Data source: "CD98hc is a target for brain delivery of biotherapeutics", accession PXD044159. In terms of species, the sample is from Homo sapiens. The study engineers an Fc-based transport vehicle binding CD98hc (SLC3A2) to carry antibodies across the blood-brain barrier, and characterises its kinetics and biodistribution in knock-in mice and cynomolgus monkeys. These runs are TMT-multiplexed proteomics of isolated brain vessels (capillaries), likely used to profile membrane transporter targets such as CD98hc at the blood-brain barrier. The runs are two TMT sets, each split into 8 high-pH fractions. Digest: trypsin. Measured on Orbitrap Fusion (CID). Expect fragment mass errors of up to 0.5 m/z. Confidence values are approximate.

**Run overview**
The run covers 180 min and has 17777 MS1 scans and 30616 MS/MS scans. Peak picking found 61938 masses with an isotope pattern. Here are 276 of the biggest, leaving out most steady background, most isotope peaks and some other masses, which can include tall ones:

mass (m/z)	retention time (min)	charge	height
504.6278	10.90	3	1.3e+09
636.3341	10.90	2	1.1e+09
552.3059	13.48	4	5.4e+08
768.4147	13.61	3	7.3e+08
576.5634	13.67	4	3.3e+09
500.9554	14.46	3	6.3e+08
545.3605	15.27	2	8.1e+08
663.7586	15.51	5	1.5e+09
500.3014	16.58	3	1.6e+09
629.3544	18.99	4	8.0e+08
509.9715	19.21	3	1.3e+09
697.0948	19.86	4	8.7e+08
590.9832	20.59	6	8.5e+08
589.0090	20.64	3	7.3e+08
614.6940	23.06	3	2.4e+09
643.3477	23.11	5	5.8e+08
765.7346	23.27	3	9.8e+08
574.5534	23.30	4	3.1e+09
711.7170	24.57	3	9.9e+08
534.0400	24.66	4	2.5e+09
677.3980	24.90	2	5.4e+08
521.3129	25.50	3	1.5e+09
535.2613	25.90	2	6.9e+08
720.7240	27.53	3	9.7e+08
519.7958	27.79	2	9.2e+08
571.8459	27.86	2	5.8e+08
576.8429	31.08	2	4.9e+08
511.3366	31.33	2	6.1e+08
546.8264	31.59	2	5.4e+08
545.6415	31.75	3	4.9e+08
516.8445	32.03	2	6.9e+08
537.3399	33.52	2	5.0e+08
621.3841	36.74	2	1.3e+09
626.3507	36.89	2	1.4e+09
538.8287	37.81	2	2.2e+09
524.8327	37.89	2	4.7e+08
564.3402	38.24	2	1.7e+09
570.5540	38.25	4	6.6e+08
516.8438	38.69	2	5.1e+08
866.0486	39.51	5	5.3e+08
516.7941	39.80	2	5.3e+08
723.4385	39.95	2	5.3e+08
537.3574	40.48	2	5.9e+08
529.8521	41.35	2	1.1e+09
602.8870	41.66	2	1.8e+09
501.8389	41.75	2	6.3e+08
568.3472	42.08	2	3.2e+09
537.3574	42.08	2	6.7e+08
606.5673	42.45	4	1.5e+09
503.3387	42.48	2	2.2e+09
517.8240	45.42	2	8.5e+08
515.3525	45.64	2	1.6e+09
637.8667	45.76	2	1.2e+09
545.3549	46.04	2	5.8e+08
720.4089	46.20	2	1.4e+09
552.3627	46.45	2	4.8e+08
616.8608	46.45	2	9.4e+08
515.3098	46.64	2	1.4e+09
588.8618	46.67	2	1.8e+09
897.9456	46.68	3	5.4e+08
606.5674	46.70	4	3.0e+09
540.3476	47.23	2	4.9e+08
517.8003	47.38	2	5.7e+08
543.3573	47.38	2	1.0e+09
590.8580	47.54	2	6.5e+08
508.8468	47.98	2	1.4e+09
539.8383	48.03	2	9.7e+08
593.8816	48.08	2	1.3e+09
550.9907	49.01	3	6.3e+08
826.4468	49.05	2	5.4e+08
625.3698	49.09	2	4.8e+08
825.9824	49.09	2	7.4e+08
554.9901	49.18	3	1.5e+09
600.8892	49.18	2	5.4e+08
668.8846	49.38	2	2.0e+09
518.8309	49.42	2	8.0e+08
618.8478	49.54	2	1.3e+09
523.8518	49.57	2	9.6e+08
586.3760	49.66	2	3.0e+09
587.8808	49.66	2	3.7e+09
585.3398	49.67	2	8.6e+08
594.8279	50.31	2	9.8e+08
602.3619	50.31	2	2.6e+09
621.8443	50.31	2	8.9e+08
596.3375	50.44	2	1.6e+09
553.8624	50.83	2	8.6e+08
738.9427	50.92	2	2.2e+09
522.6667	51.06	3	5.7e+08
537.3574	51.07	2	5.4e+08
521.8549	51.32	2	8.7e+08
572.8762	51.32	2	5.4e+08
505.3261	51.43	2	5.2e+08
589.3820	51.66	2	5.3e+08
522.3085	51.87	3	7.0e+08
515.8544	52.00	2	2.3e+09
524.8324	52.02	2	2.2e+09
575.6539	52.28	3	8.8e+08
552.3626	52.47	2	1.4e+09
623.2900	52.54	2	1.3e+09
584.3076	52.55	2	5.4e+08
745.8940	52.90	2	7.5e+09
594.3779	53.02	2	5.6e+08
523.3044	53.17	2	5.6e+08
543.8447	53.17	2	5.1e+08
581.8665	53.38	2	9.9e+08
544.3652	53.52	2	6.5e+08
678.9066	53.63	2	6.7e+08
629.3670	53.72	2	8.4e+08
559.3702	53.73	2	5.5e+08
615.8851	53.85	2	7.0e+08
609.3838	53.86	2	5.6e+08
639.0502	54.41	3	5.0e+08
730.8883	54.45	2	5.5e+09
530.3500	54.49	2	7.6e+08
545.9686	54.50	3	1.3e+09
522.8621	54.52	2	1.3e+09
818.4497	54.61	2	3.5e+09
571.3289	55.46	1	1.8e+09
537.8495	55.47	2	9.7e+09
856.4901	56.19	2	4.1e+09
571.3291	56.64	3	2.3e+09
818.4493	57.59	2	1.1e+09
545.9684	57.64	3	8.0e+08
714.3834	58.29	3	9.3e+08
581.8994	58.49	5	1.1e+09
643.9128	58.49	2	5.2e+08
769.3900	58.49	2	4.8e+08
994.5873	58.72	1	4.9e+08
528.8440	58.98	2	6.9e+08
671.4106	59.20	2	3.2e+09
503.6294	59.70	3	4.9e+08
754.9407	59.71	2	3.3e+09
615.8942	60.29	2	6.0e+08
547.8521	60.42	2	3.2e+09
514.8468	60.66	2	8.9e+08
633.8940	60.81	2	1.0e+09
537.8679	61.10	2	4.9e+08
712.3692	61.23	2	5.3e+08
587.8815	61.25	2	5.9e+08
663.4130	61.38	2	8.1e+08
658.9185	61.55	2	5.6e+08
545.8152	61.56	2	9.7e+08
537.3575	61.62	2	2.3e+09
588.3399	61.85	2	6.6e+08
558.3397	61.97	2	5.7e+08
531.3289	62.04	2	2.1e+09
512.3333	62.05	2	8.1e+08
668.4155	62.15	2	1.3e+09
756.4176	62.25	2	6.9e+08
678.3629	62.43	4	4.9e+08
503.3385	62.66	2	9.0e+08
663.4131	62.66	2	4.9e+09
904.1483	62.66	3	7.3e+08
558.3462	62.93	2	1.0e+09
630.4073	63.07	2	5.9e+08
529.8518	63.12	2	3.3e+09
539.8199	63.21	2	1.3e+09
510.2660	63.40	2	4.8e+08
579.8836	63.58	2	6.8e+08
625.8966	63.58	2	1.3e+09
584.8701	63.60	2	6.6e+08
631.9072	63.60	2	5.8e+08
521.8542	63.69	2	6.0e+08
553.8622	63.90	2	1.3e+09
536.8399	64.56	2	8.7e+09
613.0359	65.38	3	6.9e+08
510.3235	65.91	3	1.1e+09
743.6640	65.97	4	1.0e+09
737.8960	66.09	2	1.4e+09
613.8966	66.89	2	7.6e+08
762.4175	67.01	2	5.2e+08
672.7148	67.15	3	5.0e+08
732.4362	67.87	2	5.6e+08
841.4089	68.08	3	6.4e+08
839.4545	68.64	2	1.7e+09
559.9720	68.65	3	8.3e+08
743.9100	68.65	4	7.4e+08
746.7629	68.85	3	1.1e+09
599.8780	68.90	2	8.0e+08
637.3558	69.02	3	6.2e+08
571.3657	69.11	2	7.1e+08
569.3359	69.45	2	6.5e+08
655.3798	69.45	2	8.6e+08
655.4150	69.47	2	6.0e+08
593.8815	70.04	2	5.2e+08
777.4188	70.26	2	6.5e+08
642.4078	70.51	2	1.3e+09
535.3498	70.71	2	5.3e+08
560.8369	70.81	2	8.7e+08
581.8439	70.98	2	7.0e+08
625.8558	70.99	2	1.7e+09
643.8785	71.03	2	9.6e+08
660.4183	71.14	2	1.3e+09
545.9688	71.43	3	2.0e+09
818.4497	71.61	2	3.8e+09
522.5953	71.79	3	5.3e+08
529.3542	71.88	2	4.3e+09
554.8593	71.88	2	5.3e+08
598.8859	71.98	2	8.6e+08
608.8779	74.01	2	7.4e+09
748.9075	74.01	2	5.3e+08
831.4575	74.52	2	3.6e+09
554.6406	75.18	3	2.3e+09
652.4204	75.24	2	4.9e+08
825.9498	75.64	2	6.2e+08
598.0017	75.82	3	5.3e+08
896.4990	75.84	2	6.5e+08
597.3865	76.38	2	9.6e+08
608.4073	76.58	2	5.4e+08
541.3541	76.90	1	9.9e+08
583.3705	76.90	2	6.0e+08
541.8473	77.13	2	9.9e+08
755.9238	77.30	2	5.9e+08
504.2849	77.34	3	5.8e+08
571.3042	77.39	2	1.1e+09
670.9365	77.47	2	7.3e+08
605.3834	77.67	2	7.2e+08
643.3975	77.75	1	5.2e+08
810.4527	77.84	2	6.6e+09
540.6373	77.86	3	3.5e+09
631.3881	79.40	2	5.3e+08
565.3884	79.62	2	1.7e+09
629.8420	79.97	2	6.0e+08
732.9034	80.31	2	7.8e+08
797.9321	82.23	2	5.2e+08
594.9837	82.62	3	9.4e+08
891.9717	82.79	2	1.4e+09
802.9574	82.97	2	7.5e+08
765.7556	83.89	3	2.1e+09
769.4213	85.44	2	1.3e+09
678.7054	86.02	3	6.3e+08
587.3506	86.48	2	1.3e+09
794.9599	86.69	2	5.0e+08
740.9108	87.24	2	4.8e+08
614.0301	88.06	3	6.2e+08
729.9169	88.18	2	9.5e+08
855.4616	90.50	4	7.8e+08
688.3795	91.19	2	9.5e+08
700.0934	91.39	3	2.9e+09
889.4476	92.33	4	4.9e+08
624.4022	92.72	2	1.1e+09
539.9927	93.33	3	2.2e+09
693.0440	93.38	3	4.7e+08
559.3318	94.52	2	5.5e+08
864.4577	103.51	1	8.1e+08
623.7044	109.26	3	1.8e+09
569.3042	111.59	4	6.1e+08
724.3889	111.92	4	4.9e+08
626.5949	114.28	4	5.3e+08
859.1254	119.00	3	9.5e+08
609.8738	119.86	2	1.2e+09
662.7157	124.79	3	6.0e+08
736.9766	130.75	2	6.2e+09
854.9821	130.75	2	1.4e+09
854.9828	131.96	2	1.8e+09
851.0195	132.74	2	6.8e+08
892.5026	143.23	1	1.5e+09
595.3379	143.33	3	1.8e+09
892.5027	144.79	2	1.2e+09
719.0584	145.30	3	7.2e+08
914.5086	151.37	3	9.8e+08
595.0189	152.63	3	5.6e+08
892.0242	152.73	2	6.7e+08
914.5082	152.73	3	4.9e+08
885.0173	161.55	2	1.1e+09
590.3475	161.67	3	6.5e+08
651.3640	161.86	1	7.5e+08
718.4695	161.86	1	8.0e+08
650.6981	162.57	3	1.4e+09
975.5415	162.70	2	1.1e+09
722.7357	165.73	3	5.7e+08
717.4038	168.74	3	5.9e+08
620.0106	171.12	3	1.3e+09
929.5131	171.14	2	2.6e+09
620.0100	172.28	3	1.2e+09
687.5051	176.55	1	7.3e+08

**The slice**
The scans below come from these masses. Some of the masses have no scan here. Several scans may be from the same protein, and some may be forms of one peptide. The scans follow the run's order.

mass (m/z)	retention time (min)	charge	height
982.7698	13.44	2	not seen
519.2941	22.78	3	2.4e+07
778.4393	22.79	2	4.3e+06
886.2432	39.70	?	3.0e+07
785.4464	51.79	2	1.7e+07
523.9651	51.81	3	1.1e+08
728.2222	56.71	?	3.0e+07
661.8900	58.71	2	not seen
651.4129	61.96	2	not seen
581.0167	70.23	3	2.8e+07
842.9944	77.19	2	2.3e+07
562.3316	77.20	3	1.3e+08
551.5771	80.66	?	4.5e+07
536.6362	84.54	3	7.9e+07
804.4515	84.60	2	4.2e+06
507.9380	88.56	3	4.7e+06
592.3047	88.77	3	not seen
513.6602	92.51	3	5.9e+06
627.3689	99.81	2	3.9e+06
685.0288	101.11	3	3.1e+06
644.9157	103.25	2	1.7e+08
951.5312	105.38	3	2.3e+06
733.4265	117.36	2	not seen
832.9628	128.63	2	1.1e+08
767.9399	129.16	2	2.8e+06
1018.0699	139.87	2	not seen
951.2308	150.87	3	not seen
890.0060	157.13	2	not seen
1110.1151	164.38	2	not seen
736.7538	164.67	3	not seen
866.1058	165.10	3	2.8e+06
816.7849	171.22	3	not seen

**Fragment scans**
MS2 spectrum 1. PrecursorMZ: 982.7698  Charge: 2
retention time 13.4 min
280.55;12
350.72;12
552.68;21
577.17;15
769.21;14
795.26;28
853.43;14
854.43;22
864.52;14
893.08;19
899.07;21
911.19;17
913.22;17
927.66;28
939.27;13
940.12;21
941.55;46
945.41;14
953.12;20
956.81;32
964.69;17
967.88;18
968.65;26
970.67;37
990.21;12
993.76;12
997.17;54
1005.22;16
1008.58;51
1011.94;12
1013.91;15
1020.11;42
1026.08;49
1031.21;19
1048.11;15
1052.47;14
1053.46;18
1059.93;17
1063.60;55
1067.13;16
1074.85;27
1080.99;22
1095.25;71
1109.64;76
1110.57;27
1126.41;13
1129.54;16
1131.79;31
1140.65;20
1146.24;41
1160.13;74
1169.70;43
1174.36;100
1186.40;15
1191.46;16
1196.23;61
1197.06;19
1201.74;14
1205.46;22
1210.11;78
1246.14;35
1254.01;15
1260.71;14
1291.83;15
Ion assignments: no ion series assigned
Best hit: no confident match

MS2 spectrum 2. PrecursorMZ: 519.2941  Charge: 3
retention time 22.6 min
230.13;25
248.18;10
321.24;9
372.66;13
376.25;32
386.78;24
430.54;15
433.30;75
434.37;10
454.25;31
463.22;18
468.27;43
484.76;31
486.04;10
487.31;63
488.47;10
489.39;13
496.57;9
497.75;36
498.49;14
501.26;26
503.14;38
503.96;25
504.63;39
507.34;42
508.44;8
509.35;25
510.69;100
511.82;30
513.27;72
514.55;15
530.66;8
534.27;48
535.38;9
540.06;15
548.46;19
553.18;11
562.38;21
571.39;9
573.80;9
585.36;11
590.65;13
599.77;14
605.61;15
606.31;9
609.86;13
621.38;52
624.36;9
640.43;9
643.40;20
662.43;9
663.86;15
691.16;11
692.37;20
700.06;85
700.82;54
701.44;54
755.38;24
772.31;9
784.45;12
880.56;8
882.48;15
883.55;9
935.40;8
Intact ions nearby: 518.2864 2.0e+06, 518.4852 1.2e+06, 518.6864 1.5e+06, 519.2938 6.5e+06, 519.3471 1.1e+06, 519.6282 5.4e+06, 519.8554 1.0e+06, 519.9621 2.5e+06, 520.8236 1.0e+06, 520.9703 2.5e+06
Ion assignments:
y1 +K(tmt): 376.25
y2 +G: 433.30
y3 +T: 534.27
y4 +S: 621.38
y5 +Y: 784.45
b4^2: 321.24
b5 +M: 772.31
b5^2: 386.78
b6 +Y: 935.40
b6^2: 468.27
b8^2 +ST: 562.38
b4-NH3: 624.36
precursor-H2O^3: 513.27
y2+i: 434.37
y3+i: 535.38
Best hit: (tmt)-RPASMYSTGK(tmt) (confidence 99%)

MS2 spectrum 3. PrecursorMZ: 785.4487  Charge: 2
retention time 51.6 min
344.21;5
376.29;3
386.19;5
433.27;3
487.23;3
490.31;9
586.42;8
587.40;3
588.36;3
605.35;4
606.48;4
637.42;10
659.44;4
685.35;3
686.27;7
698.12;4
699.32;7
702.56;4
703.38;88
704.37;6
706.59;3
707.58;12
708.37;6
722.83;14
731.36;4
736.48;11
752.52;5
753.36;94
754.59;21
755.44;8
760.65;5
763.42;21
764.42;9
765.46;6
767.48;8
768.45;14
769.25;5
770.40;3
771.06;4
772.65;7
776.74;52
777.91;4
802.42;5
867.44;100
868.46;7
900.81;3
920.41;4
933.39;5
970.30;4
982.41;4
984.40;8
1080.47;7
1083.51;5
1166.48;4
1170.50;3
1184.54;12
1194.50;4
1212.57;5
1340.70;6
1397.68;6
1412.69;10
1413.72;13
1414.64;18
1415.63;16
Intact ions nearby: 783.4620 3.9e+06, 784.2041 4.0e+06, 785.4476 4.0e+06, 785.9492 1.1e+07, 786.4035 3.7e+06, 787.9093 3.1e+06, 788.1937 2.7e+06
Ion assignments:
y1 +K(tmt): 376.29
y2 +G: 433.27
y3 +G: 490.31
y4 +F: 637.42
y5 +M: 768.45
y6 +V: 867.44
y8 +TD: 1083.51
y9 +T: 1184.54
b1 +(tmt)-R: 386.19
b2 +T: 487.23
b3 +T: 588.36
b4 +D: 703.38
b5 +V: 802.42
b6 +M: 933.39
b7 +F: 1080.47
b9 +GG: 1194.50
b4-H2O: 685.35
b4-NH3: 686.27
precursor-H2O^2: 776.74
b4+i: 704.37
y6+i: 868.46
Best hit: (tmt)-RTTDVMFGGK(tmt) (confidence 99%)

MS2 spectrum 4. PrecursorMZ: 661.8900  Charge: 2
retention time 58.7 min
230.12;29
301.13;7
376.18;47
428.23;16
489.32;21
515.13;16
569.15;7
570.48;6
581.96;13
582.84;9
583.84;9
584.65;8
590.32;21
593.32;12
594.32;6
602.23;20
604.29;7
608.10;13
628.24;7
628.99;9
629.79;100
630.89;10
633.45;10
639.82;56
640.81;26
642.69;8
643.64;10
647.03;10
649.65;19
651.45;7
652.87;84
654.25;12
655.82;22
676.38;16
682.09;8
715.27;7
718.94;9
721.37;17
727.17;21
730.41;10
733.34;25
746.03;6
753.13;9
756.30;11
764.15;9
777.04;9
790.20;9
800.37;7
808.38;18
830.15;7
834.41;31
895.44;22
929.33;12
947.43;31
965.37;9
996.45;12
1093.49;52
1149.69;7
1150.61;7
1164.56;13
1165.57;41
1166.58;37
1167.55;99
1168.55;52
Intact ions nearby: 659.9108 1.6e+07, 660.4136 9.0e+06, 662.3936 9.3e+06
Ion assignments:
y1 +K(tmt): 376.18
y2 +I: 489.32
y3 +T: 590.32
y4 +M: 721.37
y5 +S: 808.38
y6 +S: 895.44
y7 +T: 996.45
b2 +(tmt)-PT: 428.23
b3 +S: 515.13
b4 +S: 602.23
b5 +M: 733.34
b6 +T: 834.41
b7 +I: 947.43
b5-H2O: 715.27
b7-H2O: 929.33
precursor-H2O^2: 652.87
Best hit: (tmt)-PTSSMTIK(tmt) (confidence 99%)

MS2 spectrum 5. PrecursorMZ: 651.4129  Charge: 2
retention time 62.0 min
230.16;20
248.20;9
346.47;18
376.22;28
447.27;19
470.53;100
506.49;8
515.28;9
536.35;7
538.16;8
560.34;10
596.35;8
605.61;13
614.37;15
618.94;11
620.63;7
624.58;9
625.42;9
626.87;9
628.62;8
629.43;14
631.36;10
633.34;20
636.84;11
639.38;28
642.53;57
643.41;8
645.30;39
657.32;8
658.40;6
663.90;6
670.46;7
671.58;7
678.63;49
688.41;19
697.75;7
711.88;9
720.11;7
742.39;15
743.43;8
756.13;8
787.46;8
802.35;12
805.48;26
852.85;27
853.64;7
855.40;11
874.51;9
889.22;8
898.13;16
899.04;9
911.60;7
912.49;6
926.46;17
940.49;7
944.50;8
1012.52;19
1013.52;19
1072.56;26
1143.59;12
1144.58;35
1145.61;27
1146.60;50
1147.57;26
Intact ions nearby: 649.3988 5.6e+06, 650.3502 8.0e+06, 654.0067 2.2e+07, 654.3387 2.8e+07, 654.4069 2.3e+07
Ion assignments:
y1 +K(tmt): 376.22
y2 +A: 447.27
y3 +L: 560.34
y4 +Q: 688.41
y5 +V: 787.46
y6 +S: 874.51
b3 +(tmt)-PTS: 515.28
b4 +V: 614.37
b5 +Q: 742.39
b6 +L: 855.40
b7 +A: 926.46
y4-H2O: 670.46
b4-H2O: 596.35
precursor-H2O^2: 642.53
b5+i: 743.43
Best hit: (tmt)-PTSVQLAK(tmt) (confidence 99%)

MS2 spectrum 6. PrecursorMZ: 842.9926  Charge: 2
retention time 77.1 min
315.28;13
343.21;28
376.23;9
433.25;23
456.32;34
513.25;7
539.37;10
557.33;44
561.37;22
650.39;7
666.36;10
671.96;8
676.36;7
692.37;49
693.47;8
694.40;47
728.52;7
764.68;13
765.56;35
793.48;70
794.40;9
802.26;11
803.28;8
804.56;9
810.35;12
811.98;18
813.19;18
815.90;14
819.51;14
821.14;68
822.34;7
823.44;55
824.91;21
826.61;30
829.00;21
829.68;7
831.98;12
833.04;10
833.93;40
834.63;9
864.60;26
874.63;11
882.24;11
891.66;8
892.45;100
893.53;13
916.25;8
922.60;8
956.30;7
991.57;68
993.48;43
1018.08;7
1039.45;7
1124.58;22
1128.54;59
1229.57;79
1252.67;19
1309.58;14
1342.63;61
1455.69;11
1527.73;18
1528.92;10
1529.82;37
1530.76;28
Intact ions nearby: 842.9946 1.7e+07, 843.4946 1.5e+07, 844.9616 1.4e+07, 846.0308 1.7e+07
Ion assignments:
y1 +K(tmt): 376.23
y2 +G: 433.25
y3 +Q: 561.37
y4 +M: 692.37
y6 +AE: 892.45
y7 +V: 991.57
y8 +H: 1128.54
y9 +T: 1229.57
y10 +L: 1342.63
y10^2: 671.96
b1 +(tmt)-I: 343.21
b2 +L: 456.32
b3 +T: 557.33
b4 +H: 694.40
b5 +V: 793.48
b6 +A: 864.60
b7 +E: 993.48
b8 +M: 1124.58
b9 +Q: 1252.67
b10 +G: 1309.58
b3-H2O: 539.37
b4-H2O: 676.36
a1: 315.28
a4: 666.36
precursor-H2O^2: 833.93
y4+i: 693.47
b5+i: 794.40
y6+i: 893.53
Best hit: (tmt)-ILTHVAEMQGK(tmt) (confidence 99%)

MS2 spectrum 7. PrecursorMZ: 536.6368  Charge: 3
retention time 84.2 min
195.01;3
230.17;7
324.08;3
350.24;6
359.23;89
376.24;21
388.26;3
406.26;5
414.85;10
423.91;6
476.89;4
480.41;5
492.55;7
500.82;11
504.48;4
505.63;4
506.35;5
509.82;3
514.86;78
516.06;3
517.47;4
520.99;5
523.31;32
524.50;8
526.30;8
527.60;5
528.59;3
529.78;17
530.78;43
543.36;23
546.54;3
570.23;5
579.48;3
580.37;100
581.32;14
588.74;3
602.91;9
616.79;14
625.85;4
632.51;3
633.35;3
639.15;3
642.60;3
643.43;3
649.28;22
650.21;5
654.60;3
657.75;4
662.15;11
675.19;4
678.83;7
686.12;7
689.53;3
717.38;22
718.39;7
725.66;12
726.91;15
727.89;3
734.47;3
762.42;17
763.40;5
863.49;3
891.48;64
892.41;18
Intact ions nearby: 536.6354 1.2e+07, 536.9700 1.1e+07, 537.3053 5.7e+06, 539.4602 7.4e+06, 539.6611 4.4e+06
Ion assignments:
y1 +K(tmt): 376.24
y5^2: 423.91
y6^2 +L: 480.41
b4: 649.28
b5 +L: 762.42
y1-NH3: 359.23
y5-H2O^2: 414.85
y7-H2O^2: 514.86
b8-H2O^2: 529.78
a2: 406.26
b9^2 or y9^2: 616.79
precursor-H2O^3: 530.78
b4+i: 650.21
b5+i: 763.40
Best hit: (tmt)-M(ox)GQSLQEGRK(tmt) (confidence 95%)

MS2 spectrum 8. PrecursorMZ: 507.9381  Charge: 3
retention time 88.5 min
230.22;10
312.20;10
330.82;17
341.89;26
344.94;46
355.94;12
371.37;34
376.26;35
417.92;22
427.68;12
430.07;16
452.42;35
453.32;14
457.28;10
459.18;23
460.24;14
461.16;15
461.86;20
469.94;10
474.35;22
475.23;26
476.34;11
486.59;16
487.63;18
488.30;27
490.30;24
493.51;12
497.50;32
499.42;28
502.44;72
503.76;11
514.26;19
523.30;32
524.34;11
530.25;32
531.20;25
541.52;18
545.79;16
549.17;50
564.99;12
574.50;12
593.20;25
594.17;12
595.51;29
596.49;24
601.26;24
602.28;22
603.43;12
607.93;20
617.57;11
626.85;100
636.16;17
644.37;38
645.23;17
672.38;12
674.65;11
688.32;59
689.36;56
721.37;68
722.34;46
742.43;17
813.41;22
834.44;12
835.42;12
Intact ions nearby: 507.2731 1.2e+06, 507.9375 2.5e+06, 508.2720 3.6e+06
Ion assignments:
y2 +HR: 312.20
y3 +F: 459.18
y4 +A: 530.25
y5 +A: 601.26
y6 +S: 688.32
y6^2: 344.94
b3 +(tmt)-TFD: 593.20
b4 +Q: 721.37
b5 +I: 834.44
b5^2: 417.92
b6-H2O^2: 452.42
y3^2 or y6^3: 230.22
b3+i: 594.17
Best hit: (tmt)-TFDQISAAFHR (confidence 99%)

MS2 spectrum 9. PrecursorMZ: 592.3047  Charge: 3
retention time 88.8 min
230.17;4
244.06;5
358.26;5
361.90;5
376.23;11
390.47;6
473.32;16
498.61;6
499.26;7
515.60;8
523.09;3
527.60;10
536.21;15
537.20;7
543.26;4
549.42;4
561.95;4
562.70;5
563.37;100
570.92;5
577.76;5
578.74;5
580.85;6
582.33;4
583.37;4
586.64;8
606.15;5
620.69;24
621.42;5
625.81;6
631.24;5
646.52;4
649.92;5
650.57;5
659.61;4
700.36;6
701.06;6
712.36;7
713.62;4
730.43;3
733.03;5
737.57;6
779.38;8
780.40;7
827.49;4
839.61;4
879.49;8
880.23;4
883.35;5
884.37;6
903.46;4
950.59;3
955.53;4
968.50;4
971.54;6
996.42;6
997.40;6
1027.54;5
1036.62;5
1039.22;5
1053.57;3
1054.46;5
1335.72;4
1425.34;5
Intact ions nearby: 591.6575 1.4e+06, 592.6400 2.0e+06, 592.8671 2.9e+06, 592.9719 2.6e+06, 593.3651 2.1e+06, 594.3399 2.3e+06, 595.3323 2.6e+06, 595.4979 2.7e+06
Ion assignments:
y1 +K(tmt): 376.23
y2 +C(cam): 536.21
y4 +GW: 779.38
b6: 883.35
b7 +I: 996.42
b8 +G: 1053.57
b8^2: 527.60
b9^2 +W: 620.69
b10^2 +C(cam): 700.36
y1-H2O: 358.26
y2+i: 537.20
Best hit: (tmt)-TATGC(cam)YIGWC(cam)K(tmt) (confidence 90%)

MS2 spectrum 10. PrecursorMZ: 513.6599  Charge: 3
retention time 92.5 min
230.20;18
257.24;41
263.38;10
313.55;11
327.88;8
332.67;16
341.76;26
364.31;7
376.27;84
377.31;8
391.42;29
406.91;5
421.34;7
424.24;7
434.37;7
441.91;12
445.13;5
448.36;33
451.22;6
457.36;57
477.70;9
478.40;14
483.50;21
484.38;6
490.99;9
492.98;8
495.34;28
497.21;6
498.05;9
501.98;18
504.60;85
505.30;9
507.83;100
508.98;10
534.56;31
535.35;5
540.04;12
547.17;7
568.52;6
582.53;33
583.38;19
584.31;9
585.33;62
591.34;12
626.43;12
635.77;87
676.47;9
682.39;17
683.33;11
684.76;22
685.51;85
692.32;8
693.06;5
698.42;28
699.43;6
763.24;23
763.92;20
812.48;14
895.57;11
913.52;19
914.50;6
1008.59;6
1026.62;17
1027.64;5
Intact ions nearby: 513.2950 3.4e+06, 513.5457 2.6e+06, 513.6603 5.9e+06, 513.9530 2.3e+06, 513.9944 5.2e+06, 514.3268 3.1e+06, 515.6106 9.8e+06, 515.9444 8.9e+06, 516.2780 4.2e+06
Ion assignments:
y1 +K(tmt): 376.27
y2^2 +H: 257.24
y3 +L: 626.43
y4^2 +T: 364.31
y5^2 +N: 421.34
y6^2 +I: 477.70
y7^2 +L: 534.56
y8^2 +I: 591.34
b3 +(tmt)-EIL: 585.33
b4 +I: 698.42
b5 +N: 812.48
b5^2: 406.91
b6 +T: 913.52
b6^2: 457.36
b7 +L: 1026.62
b8^2 +H: 582.53
y2-H2O: 495.34
b6-H2O^2: 448.36
b7-H2O: 1008.59
precursor-H2O^3: 507.83
y1+i: 377.31
b4+i: 699.43
b6+i: 914.50
b7+i: 1027.64
Best hit: (tmt)-EILINTLHK(tmt) (confidence 99%)

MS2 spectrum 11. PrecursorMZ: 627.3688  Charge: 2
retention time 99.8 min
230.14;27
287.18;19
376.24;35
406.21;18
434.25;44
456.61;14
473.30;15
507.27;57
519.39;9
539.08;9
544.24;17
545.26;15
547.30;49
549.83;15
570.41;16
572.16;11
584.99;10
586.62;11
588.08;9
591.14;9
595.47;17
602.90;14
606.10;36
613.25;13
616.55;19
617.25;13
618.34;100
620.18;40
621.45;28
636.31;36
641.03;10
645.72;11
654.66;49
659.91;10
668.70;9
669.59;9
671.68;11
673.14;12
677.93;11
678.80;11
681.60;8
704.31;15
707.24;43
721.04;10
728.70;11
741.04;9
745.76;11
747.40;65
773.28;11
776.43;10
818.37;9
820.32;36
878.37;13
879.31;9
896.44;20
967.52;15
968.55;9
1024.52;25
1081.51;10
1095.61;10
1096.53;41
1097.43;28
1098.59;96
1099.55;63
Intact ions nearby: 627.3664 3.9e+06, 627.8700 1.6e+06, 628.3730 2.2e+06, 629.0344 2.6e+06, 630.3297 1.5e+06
Ion assignments:
y1 +K(tmt): 376.24
y2 +M: 507.27
y3 +E: 636.31
y4 +A: 707.24
y5 +L: 820.32
y6 +F: 967.52
b1 +(tmt)-G: 287.18
b2 +F: 434.25
b3 +L: 547.30
b5 +AE: 747.40
b6 +M: 878.37
a2: 406.21
a3: 519.39
b6+i: 879.31
y6+i: 968.55
Best hit: (tmt)-GFLAEMK(tmt) (confidence 99%)

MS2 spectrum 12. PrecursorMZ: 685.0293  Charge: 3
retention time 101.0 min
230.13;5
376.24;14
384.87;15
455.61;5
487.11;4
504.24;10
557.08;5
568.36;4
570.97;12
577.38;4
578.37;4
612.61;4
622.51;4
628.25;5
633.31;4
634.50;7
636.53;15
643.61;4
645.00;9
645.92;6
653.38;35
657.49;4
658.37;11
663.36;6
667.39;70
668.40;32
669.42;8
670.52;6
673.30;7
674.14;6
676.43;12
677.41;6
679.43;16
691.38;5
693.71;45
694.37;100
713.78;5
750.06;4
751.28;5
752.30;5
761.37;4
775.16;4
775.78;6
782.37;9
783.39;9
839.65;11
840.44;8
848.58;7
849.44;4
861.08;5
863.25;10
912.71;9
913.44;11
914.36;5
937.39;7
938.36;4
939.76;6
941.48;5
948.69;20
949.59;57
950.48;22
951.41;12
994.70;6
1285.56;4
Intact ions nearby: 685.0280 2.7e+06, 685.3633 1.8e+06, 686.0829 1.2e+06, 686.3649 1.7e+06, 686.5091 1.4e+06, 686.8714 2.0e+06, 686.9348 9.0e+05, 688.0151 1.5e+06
Ion assignments:
y1 +K(tmt): 376.24
y2 +Q: 504.24
y3 +Y: 667.39
y4 +D: 782.37
y5 +M: 913.44
y7 +WW: 1285.56
y11^2: 863.25
b5^2: 384.87
b7^2 +WW: 570.97
b8^2 +M: 636.53
b9^2 +D: 693.71
b11^2 +YQ: 839.65
y3+i: 668.40
y5+i: 914.36
Best hit: (tmt)-VGRPEWWMDYQK(tmt) (confidence 99%)

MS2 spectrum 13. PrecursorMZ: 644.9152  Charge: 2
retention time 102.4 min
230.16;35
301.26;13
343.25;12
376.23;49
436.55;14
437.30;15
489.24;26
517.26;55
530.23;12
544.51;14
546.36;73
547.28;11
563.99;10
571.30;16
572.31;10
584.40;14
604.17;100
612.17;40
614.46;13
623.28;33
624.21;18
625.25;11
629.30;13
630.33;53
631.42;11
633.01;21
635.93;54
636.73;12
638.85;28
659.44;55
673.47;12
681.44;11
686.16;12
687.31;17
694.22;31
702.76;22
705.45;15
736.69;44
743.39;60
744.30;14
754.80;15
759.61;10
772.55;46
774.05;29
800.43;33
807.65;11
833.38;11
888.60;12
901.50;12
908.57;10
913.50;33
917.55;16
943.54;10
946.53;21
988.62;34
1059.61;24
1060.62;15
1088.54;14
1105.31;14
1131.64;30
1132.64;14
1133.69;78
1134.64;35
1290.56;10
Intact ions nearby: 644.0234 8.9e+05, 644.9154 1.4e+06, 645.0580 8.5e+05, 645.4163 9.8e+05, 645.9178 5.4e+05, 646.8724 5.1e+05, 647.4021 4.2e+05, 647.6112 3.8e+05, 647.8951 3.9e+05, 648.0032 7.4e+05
Ion assignments:
y1 +K(tmt): 376.23
y3 +GL: 546.36
y4 +L: 659.44
y5 +I: 772.55
y6 +E: 901.50
y7 +S: 988.62
b1 +(tmt)-A: 301.26
b3 +SE: 517.26
b4 +I: 630.33
b5 +L: 743.39
b6 +G: 800.43
b7 +L: 913.50
a3 or y2: 489.24
precursor-H2O^2: 635.93
y3+i: 547.28
b4+i: 631.42
b5+i: 744.30
Best hit: (tmt)-ASEILGLK(tmt) (confidence 99%)

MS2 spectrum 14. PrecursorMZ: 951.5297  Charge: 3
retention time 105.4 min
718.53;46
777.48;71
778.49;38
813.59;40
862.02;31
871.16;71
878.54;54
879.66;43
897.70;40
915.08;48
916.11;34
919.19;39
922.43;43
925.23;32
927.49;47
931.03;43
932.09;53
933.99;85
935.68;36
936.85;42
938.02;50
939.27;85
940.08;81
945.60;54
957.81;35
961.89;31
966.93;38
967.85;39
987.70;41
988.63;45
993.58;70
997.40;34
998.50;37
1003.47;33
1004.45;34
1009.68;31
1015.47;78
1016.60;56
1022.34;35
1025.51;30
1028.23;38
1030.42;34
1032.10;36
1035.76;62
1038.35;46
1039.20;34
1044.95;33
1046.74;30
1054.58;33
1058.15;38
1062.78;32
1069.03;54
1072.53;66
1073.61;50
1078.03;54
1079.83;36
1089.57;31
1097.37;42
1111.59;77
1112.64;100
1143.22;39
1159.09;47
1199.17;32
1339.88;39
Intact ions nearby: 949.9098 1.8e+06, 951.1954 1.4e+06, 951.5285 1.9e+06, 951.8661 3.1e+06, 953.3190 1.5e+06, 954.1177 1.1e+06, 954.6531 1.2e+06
Ion assignments:
y7: 777.48
y8 +T: 878.54
y9 +H: 1015.47
y10 +G: 1072.53
y17^2: 871.16
y21^2: 1078.03
y23^2 +LE: 1199.17
b6: 927.49
b8 +AN: 1112.64
b24^2: 1339.88
precursor-H2O^3: 945.60
y7+i: 778.49
y9+i: 1016.60
y10+i: 1073.61
Best hit: (tmt)-LLLEN(deam)NANPNLATTAGHTPLHIAAR (confidence 60%); or (tmt)-LLLENNANPNLATTAGHTPLHIAAR via the M+1 peak (confidence 15%); or (tmt)-LLLENN(deam)ANPNLATTAGHTPLHIAAR (confidence 15%)

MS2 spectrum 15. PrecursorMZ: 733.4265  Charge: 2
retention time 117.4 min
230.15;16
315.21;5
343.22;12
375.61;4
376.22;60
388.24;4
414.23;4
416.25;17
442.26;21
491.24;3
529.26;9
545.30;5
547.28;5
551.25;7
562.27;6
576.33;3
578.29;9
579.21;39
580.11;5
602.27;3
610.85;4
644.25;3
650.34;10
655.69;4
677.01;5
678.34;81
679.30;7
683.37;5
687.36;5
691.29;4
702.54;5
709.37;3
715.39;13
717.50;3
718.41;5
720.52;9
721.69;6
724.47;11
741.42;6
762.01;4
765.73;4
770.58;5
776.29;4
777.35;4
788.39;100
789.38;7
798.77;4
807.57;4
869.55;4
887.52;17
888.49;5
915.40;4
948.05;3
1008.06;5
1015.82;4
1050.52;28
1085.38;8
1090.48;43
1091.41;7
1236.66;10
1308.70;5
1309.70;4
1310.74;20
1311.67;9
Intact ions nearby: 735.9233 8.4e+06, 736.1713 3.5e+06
Ion assignments:
y1 +K(tmt): 376.22
y2 +D: 491.24
y3 +S: 578.29
y4 +L: 691.29
y5 +P: 788.39
y6 +V: 887.52
y7 +Y: 1050.52
b1 +(tmt)-W: 416.25
b2 +Y: 579.21
b3 +V: 678.34
b5 +PL: 888.49
b7 +SD: 1090.48
y6-H2O: 869.55
b2-NH3: 562.27
a1: 388.24
a2: 551.25
a3: 650.34
precursor-H2O^2: 724.47
b2+i: 580.11
b3+i: 679.30
y5+i: 789.38
b7+i: 1091.41
Best hit: (tmt)-WYVPLSDK(tmt) (confidence 99%)

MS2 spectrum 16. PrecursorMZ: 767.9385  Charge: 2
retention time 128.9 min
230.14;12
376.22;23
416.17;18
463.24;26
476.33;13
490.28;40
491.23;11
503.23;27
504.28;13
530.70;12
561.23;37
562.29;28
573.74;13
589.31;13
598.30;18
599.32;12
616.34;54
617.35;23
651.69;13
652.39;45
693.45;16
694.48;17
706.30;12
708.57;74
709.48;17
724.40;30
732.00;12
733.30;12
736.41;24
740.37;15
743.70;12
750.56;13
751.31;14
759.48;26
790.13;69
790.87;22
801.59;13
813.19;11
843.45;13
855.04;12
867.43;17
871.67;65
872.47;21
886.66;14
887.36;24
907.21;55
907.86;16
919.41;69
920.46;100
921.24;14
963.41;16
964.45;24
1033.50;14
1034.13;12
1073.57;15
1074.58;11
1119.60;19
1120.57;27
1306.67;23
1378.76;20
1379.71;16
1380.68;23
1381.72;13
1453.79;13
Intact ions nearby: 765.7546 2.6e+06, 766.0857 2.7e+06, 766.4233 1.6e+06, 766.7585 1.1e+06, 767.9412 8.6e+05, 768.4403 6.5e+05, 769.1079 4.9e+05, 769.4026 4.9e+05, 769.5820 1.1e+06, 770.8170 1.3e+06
Ion assignments:
y1 +K(tmt): 376.22
y2 +S: 463.24
y3 +V: 562.29
y4 +M: 693.45
y6 +PE: 919.41
y8 +SL: 1119.60
b1 +(tmt)-W: 416.17
b2 +S: 503.23
b3 +L: 616.34
b3-H2O: 598.30
b3+i: 617.35
Best hit: (tmt)-WSLPEMVSK(tmt) (confidence 99%)

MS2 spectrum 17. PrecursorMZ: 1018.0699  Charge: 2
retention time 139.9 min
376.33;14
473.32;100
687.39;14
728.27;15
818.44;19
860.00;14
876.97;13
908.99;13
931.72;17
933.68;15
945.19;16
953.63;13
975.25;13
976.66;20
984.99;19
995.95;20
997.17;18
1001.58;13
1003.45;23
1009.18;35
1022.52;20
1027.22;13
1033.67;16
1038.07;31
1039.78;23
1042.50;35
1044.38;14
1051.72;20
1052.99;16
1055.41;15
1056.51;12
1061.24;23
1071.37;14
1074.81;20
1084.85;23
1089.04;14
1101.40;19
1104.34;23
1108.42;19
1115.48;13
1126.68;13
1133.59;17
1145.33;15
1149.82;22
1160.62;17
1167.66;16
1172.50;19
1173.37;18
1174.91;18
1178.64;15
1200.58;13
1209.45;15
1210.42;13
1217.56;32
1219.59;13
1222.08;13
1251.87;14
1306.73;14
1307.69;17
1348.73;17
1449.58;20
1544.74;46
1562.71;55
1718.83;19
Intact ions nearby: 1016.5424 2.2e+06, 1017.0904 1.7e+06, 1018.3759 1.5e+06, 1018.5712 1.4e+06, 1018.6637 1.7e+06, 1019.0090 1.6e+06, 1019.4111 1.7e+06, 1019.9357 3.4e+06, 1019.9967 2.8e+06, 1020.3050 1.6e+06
Ion assignments:
y1 +K(tmt): 376.33
y2 +P: 473.32
y4 +TL: 687.39
y5 +M: 818.44
y8 +TQL: 1160.62
y9 +F: 1307.69
y13: 1718.83
y13^2: 860.00
b5: 728.27
b8 +FTQ: 1104.34
b9 +L: 1217.56
b10 +M: 1348.73
b11 +T: 1449.58
b12 +L: 1562.71
y7-NH3: 1042.50
b9-NH3: 1200.58
b12-H2O: 1544.74
precursor-H2O^2: 1009.18
Best hit: (tmt)-SPEGQFTQLMTLPK(tmt) (confidence 99%)

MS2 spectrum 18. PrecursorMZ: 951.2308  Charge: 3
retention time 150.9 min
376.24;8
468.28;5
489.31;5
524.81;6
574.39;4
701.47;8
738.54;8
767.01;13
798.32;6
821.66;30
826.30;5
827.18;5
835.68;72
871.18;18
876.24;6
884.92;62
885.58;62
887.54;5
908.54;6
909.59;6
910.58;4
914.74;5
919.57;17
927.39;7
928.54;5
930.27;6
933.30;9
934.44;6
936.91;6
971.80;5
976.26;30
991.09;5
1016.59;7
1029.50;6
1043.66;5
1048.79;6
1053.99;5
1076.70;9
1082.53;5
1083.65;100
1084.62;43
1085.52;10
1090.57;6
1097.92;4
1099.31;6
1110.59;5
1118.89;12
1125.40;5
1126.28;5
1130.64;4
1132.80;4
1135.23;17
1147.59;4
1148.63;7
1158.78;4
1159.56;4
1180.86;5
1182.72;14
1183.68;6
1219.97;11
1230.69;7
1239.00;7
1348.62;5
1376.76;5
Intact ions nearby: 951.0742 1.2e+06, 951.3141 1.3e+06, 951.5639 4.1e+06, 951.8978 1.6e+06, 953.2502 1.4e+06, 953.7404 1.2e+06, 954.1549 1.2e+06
Ion assignments:
y1 +K(tmt): 376.24
y2 +I: 489.31
y4 +VL: 701.47
y6 +AD: 887.54
y8 +PV: 1083.65
y9 +V: 1182.72
y11 +GH: 1376.76
y19^2: 1132.80
b8: 1048.79
b9 +V: 1147.59
b12^2 +AQE: 738.54
b13^2 +G: 767.01
b14^2 +H: 835.68
b15^2 +V: 884.92
b16^2 +P: 933.30
y8+i: 1084.62
y9+i: 1183.68
Best hit: (tmt)-SGLTPLHLVAQEGHVPVADVLIK(tmt) (confidence 99%)

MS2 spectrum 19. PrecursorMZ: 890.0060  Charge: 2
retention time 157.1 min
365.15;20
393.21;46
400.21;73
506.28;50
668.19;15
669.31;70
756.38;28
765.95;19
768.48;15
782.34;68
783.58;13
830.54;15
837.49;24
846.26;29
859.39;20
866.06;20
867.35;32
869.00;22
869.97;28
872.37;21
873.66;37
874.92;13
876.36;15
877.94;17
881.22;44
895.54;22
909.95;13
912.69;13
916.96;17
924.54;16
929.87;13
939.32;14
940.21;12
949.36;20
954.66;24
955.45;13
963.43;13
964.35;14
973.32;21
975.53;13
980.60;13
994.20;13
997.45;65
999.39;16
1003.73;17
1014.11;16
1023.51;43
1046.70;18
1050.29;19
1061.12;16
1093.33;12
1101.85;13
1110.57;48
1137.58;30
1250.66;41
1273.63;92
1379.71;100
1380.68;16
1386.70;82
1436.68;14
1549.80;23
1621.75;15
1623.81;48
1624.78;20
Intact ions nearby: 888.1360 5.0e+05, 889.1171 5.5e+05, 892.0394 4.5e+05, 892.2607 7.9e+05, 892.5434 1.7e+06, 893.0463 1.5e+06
Ion assignments:
y4: 400.21
y7 +NLE: 756.38
y9 +IQ: 997.45
y10 +I: 1110.57
y11 +Y: 1273.63
y12 +L: 1386.70
b1 +(tmt)-Y: 393.21
b2 +L: 506.28
b3 +Y: 669.31
b4 +I: 782.34
b5 +I: 895.54
b6 +Q: 1023.51
b7 +N: 1137.58
b8 +L: 1250.66
b9 +E: 1379.71
b10 +G: 1436.68
a1: 365.15
precursor-H2O^2: 881.22
b9+i: 1380.68
Best hit: (tmt)-YLYIIQNLEGPAR (confidence 99%)

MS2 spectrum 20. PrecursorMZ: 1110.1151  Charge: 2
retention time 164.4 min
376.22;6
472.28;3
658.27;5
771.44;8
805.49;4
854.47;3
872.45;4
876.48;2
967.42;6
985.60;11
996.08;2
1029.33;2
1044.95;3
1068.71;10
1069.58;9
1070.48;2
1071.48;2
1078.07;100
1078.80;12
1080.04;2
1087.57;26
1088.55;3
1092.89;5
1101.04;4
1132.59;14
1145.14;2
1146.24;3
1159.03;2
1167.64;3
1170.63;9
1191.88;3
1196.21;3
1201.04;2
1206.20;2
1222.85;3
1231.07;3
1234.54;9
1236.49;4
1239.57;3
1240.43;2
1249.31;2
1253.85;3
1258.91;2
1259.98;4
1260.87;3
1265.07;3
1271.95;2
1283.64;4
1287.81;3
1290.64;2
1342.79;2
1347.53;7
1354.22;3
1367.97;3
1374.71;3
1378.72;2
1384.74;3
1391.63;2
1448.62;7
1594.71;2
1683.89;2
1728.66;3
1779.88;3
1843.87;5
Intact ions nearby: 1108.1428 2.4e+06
Ion assignments:
y1 +K(tmt): 376.22
y5: 805.49
y6 +A: 876.48
y8 +PN: 1087.57
y9 +M(ox): 1234.54
y11 +TL: 1448.62
b2 +(tmt)-LE: 472.28
b3 +W: 658.27
b4 +L: 771.44
b5 +T: 872.45
b6 +L: 985.60
b7 +M(ox): 1132.59
b14: 1843.87
b5-H2O: 854.47
precursor-H2O^2: 1101.04
y8+i: 1088.55
Best hit: (tmt)-LEWLTLM(ox)PNASNLDK(tmt) (confidence 99%)

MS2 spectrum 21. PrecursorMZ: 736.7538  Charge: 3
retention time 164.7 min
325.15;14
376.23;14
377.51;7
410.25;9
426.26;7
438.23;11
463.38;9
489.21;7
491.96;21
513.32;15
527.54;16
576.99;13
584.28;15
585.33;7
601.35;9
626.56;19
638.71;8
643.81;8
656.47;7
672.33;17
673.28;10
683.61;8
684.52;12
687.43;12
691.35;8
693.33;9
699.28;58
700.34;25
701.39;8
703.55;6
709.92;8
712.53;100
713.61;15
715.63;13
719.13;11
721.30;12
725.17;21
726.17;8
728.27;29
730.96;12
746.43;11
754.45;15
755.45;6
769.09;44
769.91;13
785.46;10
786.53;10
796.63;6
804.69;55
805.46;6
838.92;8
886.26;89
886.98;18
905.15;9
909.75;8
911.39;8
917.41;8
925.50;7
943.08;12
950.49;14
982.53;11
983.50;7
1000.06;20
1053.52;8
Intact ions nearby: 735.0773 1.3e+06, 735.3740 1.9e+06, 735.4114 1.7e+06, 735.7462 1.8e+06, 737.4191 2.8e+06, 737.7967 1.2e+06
Ion assignments:
y1 +K(tmt): 376.23
y2 +H: 513.32
y6: 925.50
y6^2: 463.38
y7 +G: 982.53
y7^2: 491.96
y8 +A: 1053.52
y9^2 +V: 576.99
y10^2 +V: 626.56
y12^2 +GD: 712.53
y13^2 +I: 769.09
y14^2 +A: 804.69
y15^2 +Y: 886.26
y18^3 +PNI: 699.28
b3 +IPN: 325.15
b4 +I: 438.23
b5 +Y: 601.35
b6 +A: 672.33
b7 +I: 785.46
b14^2: 691.35
b18^2: 917.41
y12-H2O^2: 703.55
a4: 410.25
y3 or b5-NH3: 584.28
precursor-H2O^3: 730.96
b6+i: 673.28
y7+i: 983.50
Best hit: IPNIYAIGDVVAGPMLAHK(tmt) (confidence 99%)

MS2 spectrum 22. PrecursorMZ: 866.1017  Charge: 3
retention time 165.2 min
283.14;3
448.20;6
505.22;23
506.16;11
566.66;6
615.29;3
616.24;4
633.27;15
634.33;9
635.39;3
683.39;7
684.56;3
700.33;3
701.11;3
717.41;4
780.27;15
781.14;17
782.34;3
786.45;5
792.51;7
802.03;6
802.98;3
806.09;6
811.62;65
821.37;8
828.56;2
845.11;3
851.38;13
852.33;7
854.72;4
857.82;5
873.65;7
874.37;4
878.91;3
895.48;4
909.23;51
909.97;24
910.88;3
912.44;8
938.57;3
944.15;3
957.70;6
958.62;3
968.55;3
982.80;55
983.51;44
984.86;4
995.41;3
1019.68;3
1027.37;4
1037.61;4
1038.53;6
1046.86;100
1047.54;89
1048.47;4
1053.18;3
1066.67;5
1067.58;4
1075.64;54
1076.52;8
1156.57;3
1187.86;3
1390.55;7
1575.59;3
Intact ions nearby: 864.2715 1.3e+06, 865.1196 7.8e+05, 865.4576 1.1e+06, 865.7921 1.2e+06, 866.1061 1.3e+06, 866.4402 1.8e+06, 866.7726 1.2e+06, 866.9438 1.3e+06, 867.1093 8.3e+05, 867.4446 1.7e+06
Ion assignments:
y4: 448.20
y5 +G: 505.22
y6 +Q: 633.27
y7 +F: 780.27
y8 +A: 851.38
y14^2: 802.03
b4: 683.39
b6 +PD: 895.48
b11^2: 700.33
b13^2 +C(cam)W: 873.65
b15^2 +AF: 982.80
b16^2 +Q: 1046.86
y6-NH3: 616.24
b14^2 or y16^2: 909.23
y5+i: 506.16
b4+i: 684.56
y8+i: 852.33
Best hit: (tmt)-VILQPDVHPGNC(cam)WAFQGPQGF (confidence 99%)

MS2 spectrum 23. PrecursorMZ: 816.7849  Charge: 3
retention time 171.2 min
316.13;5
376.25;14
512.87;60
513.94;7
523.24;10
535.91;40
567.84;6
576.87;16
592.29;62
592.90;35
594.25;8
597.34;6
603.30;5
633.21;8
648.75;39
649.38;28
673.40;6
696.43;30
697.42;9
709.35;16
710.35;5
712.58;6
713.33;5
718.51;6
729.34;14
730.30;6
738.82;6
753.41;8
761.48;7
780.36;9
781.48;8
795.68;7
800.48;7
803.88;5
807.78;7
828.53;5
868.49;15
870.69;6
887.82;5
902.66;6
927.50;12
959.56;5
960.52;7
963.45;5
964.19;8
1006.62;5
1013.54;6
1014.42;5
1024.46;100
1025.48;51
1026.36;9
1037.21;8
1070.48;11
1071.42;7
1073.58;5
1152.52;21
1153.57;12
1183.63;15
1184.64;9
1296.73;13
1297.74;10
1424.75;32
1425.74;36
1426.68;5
Ion assignments:
y1 +K(tmt): 376.25
y2 +M(ox): 523.24
y3 +A: 594.25
y4 +D: 709.35
y5 +A: 780.36
y6 +F: 927.50
y7 +P: 1024.46
y7^2: 512.87
y8 +Q: 1152.52
y8^2: 576.87
y9^2 +L: 633.21
y11^2 +GL: 718.51
b4: 597.34
b5 +V: 696.43
b6 +G: 753.41
b8 +PY: 1013.54
b9 +G: 1070.48
b9^2: 535.91
b10 +L: 1183.63
b10^2: 592.29
b11 +L: 1296.73
b11^2: 648.75
b12 +Q: 1424.75
b13^2 +P: 761.48
b15^2 +FA: 870.69
b17^2 +DA: 963.45
b18^2 +M(ox): 1037.21
b5+i: 697.42
y4+i: 710.35
y7+i: 1025.48
b9+i: 1071.42
y8+i: 1153.57
b10+i: 1184.64
b11+i: 1297.74
b12+i: 1425.74
Best hit: (tmt)-GPNVVGPYGLLQPFADAM(ox)K(tmt) (confidence 99%)

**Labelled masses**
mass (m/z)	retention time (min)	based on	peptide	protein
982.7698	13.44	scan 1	unassigned	-
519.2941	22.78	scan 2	(tmt)-RPASMYSTGK(tmt)	TRIM2
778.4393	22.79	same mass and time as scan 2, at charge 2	(tmt)-RPASMYSTGK(tmt)	TRIM2
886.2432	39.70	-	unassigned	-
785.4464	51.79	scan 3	(tmt)-RTTDVMFGGK(tmt)	AHCYL1
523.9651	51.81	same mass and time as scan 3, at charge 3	(tmt)-RTTDVMFGGK(tmt)	AHCYL1
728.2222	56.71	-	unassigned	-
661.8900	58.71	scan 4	(tmt)-PTSSMTIK(tmt)	TSG101
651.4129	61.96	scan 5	(tmt)-PTSVQLAK(tmt)	VWA8
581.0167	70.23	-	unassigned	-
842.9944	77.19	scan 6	(tmt)-ILTHVAEMQGK(tmt)	SUN2
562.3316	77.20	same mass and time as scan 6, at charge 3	(tmt)-ILTHVAEMQGK(tmt)	SUN2
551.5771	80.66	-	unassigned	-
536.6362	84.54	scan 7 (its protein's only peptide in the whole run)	(tmt)-M(ox)GQSLQEGRK(tmt)	LINC00208 (rests on one peptide)
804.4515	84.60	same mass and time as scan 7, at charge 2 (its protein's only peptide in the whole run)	(tmt)-M(ox)GQSLQEGRK(tmt)	LINC00208 (rests on one peptide)
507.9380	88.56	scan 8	(tmt)-TFDQISAAFHR	SLC2A4
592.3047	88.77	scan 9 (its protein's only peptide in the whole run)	(tmt)-TATGC(cam)YIGWC(cam)K(tmt)	APOOL (rests on one peptide)
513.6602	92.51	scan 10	(tmt)-EILINTLHK(tmt)	VWA8
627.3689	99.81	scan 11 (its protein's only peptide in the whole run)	(tmt)-GFLAEMK(tmt)	RTL8A (or a close relative) (rests on one peptide)
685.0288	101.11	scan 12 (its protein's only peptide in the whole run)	(tmt)-VGRPEWWMDYQK(tmt)	PENK (rests on one peptide)
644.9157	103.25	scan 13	(tmt)-ASEILGLK(tmt)	LZTS1
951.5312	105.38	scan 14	(tmt)-LLLEN(deam)NANPNLATTAGHTPLHIAAR (modification uncertain)	ANK1
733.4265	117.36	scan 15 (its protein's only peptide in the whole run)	(tmt)-WYVPLSDK(tmt)	AP1S2 (rests on one peptide)
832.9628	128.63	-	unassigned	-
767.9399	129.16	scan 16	(tmt)-WSLPEMVSK(tmt)	FLT1
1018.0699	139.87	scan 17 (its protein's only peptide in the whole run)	(tmt)-SPEGQFTQLMTLPK(tmt)	TAMM41 (rests on one peptide)
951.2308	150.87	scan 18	(tmt)-SGLTPLHLVAQEGHVPVADVLIK(tmt)	ANK1
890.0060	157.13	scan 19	(tmt)-YLYIIQNLEGPAR	SLC2A4
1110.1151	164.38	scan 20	(tmt)-LEWLTLM(ox)PNASNLDK(tmt)	ESYT2
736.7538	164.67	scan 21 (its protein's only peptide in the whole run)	IPNIYAIGDVVAGPMLAHK(tmt)	DLD (rests on one peptide)
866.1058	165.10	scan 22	(tmt)-VILQPDVHPGNC(cam)WAFQGPQGF	SUN2
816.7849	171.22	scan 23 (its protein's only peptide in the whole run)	(tmt)-GPNVVGPYGLLQPFADAM(ox)K(tmt)	MT-ND1 (rests on one peptide)

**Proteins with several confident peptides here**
- Scans 5 and 10: 2 peptides of von Willebrand factor A domain-containing protein 8 (VWA8, A3KMH1). These scans cover residues 1014-1022 and 1031-1038 of its 1905 residues.
- Scans 6 and 22: 2 peptides of SUN domain-containing protein 2 (SUN2, Q9UH99). These scans cover residues 492-502 and 590-610 of its 717 residues.
- Scans 8 and 19: 2 peptides of Solute carrier family 2, facilitated glucose transporter member 4 (SLC2A4, P14672). These scans cover residues 229-241 and 475-485 of its 509 residues.
- Scans 14 and 18: 2 peptides of Ankyrin-1 (ANK1, P16157). These scans cover residues 488-512 and 667-689 of its 1881 residues.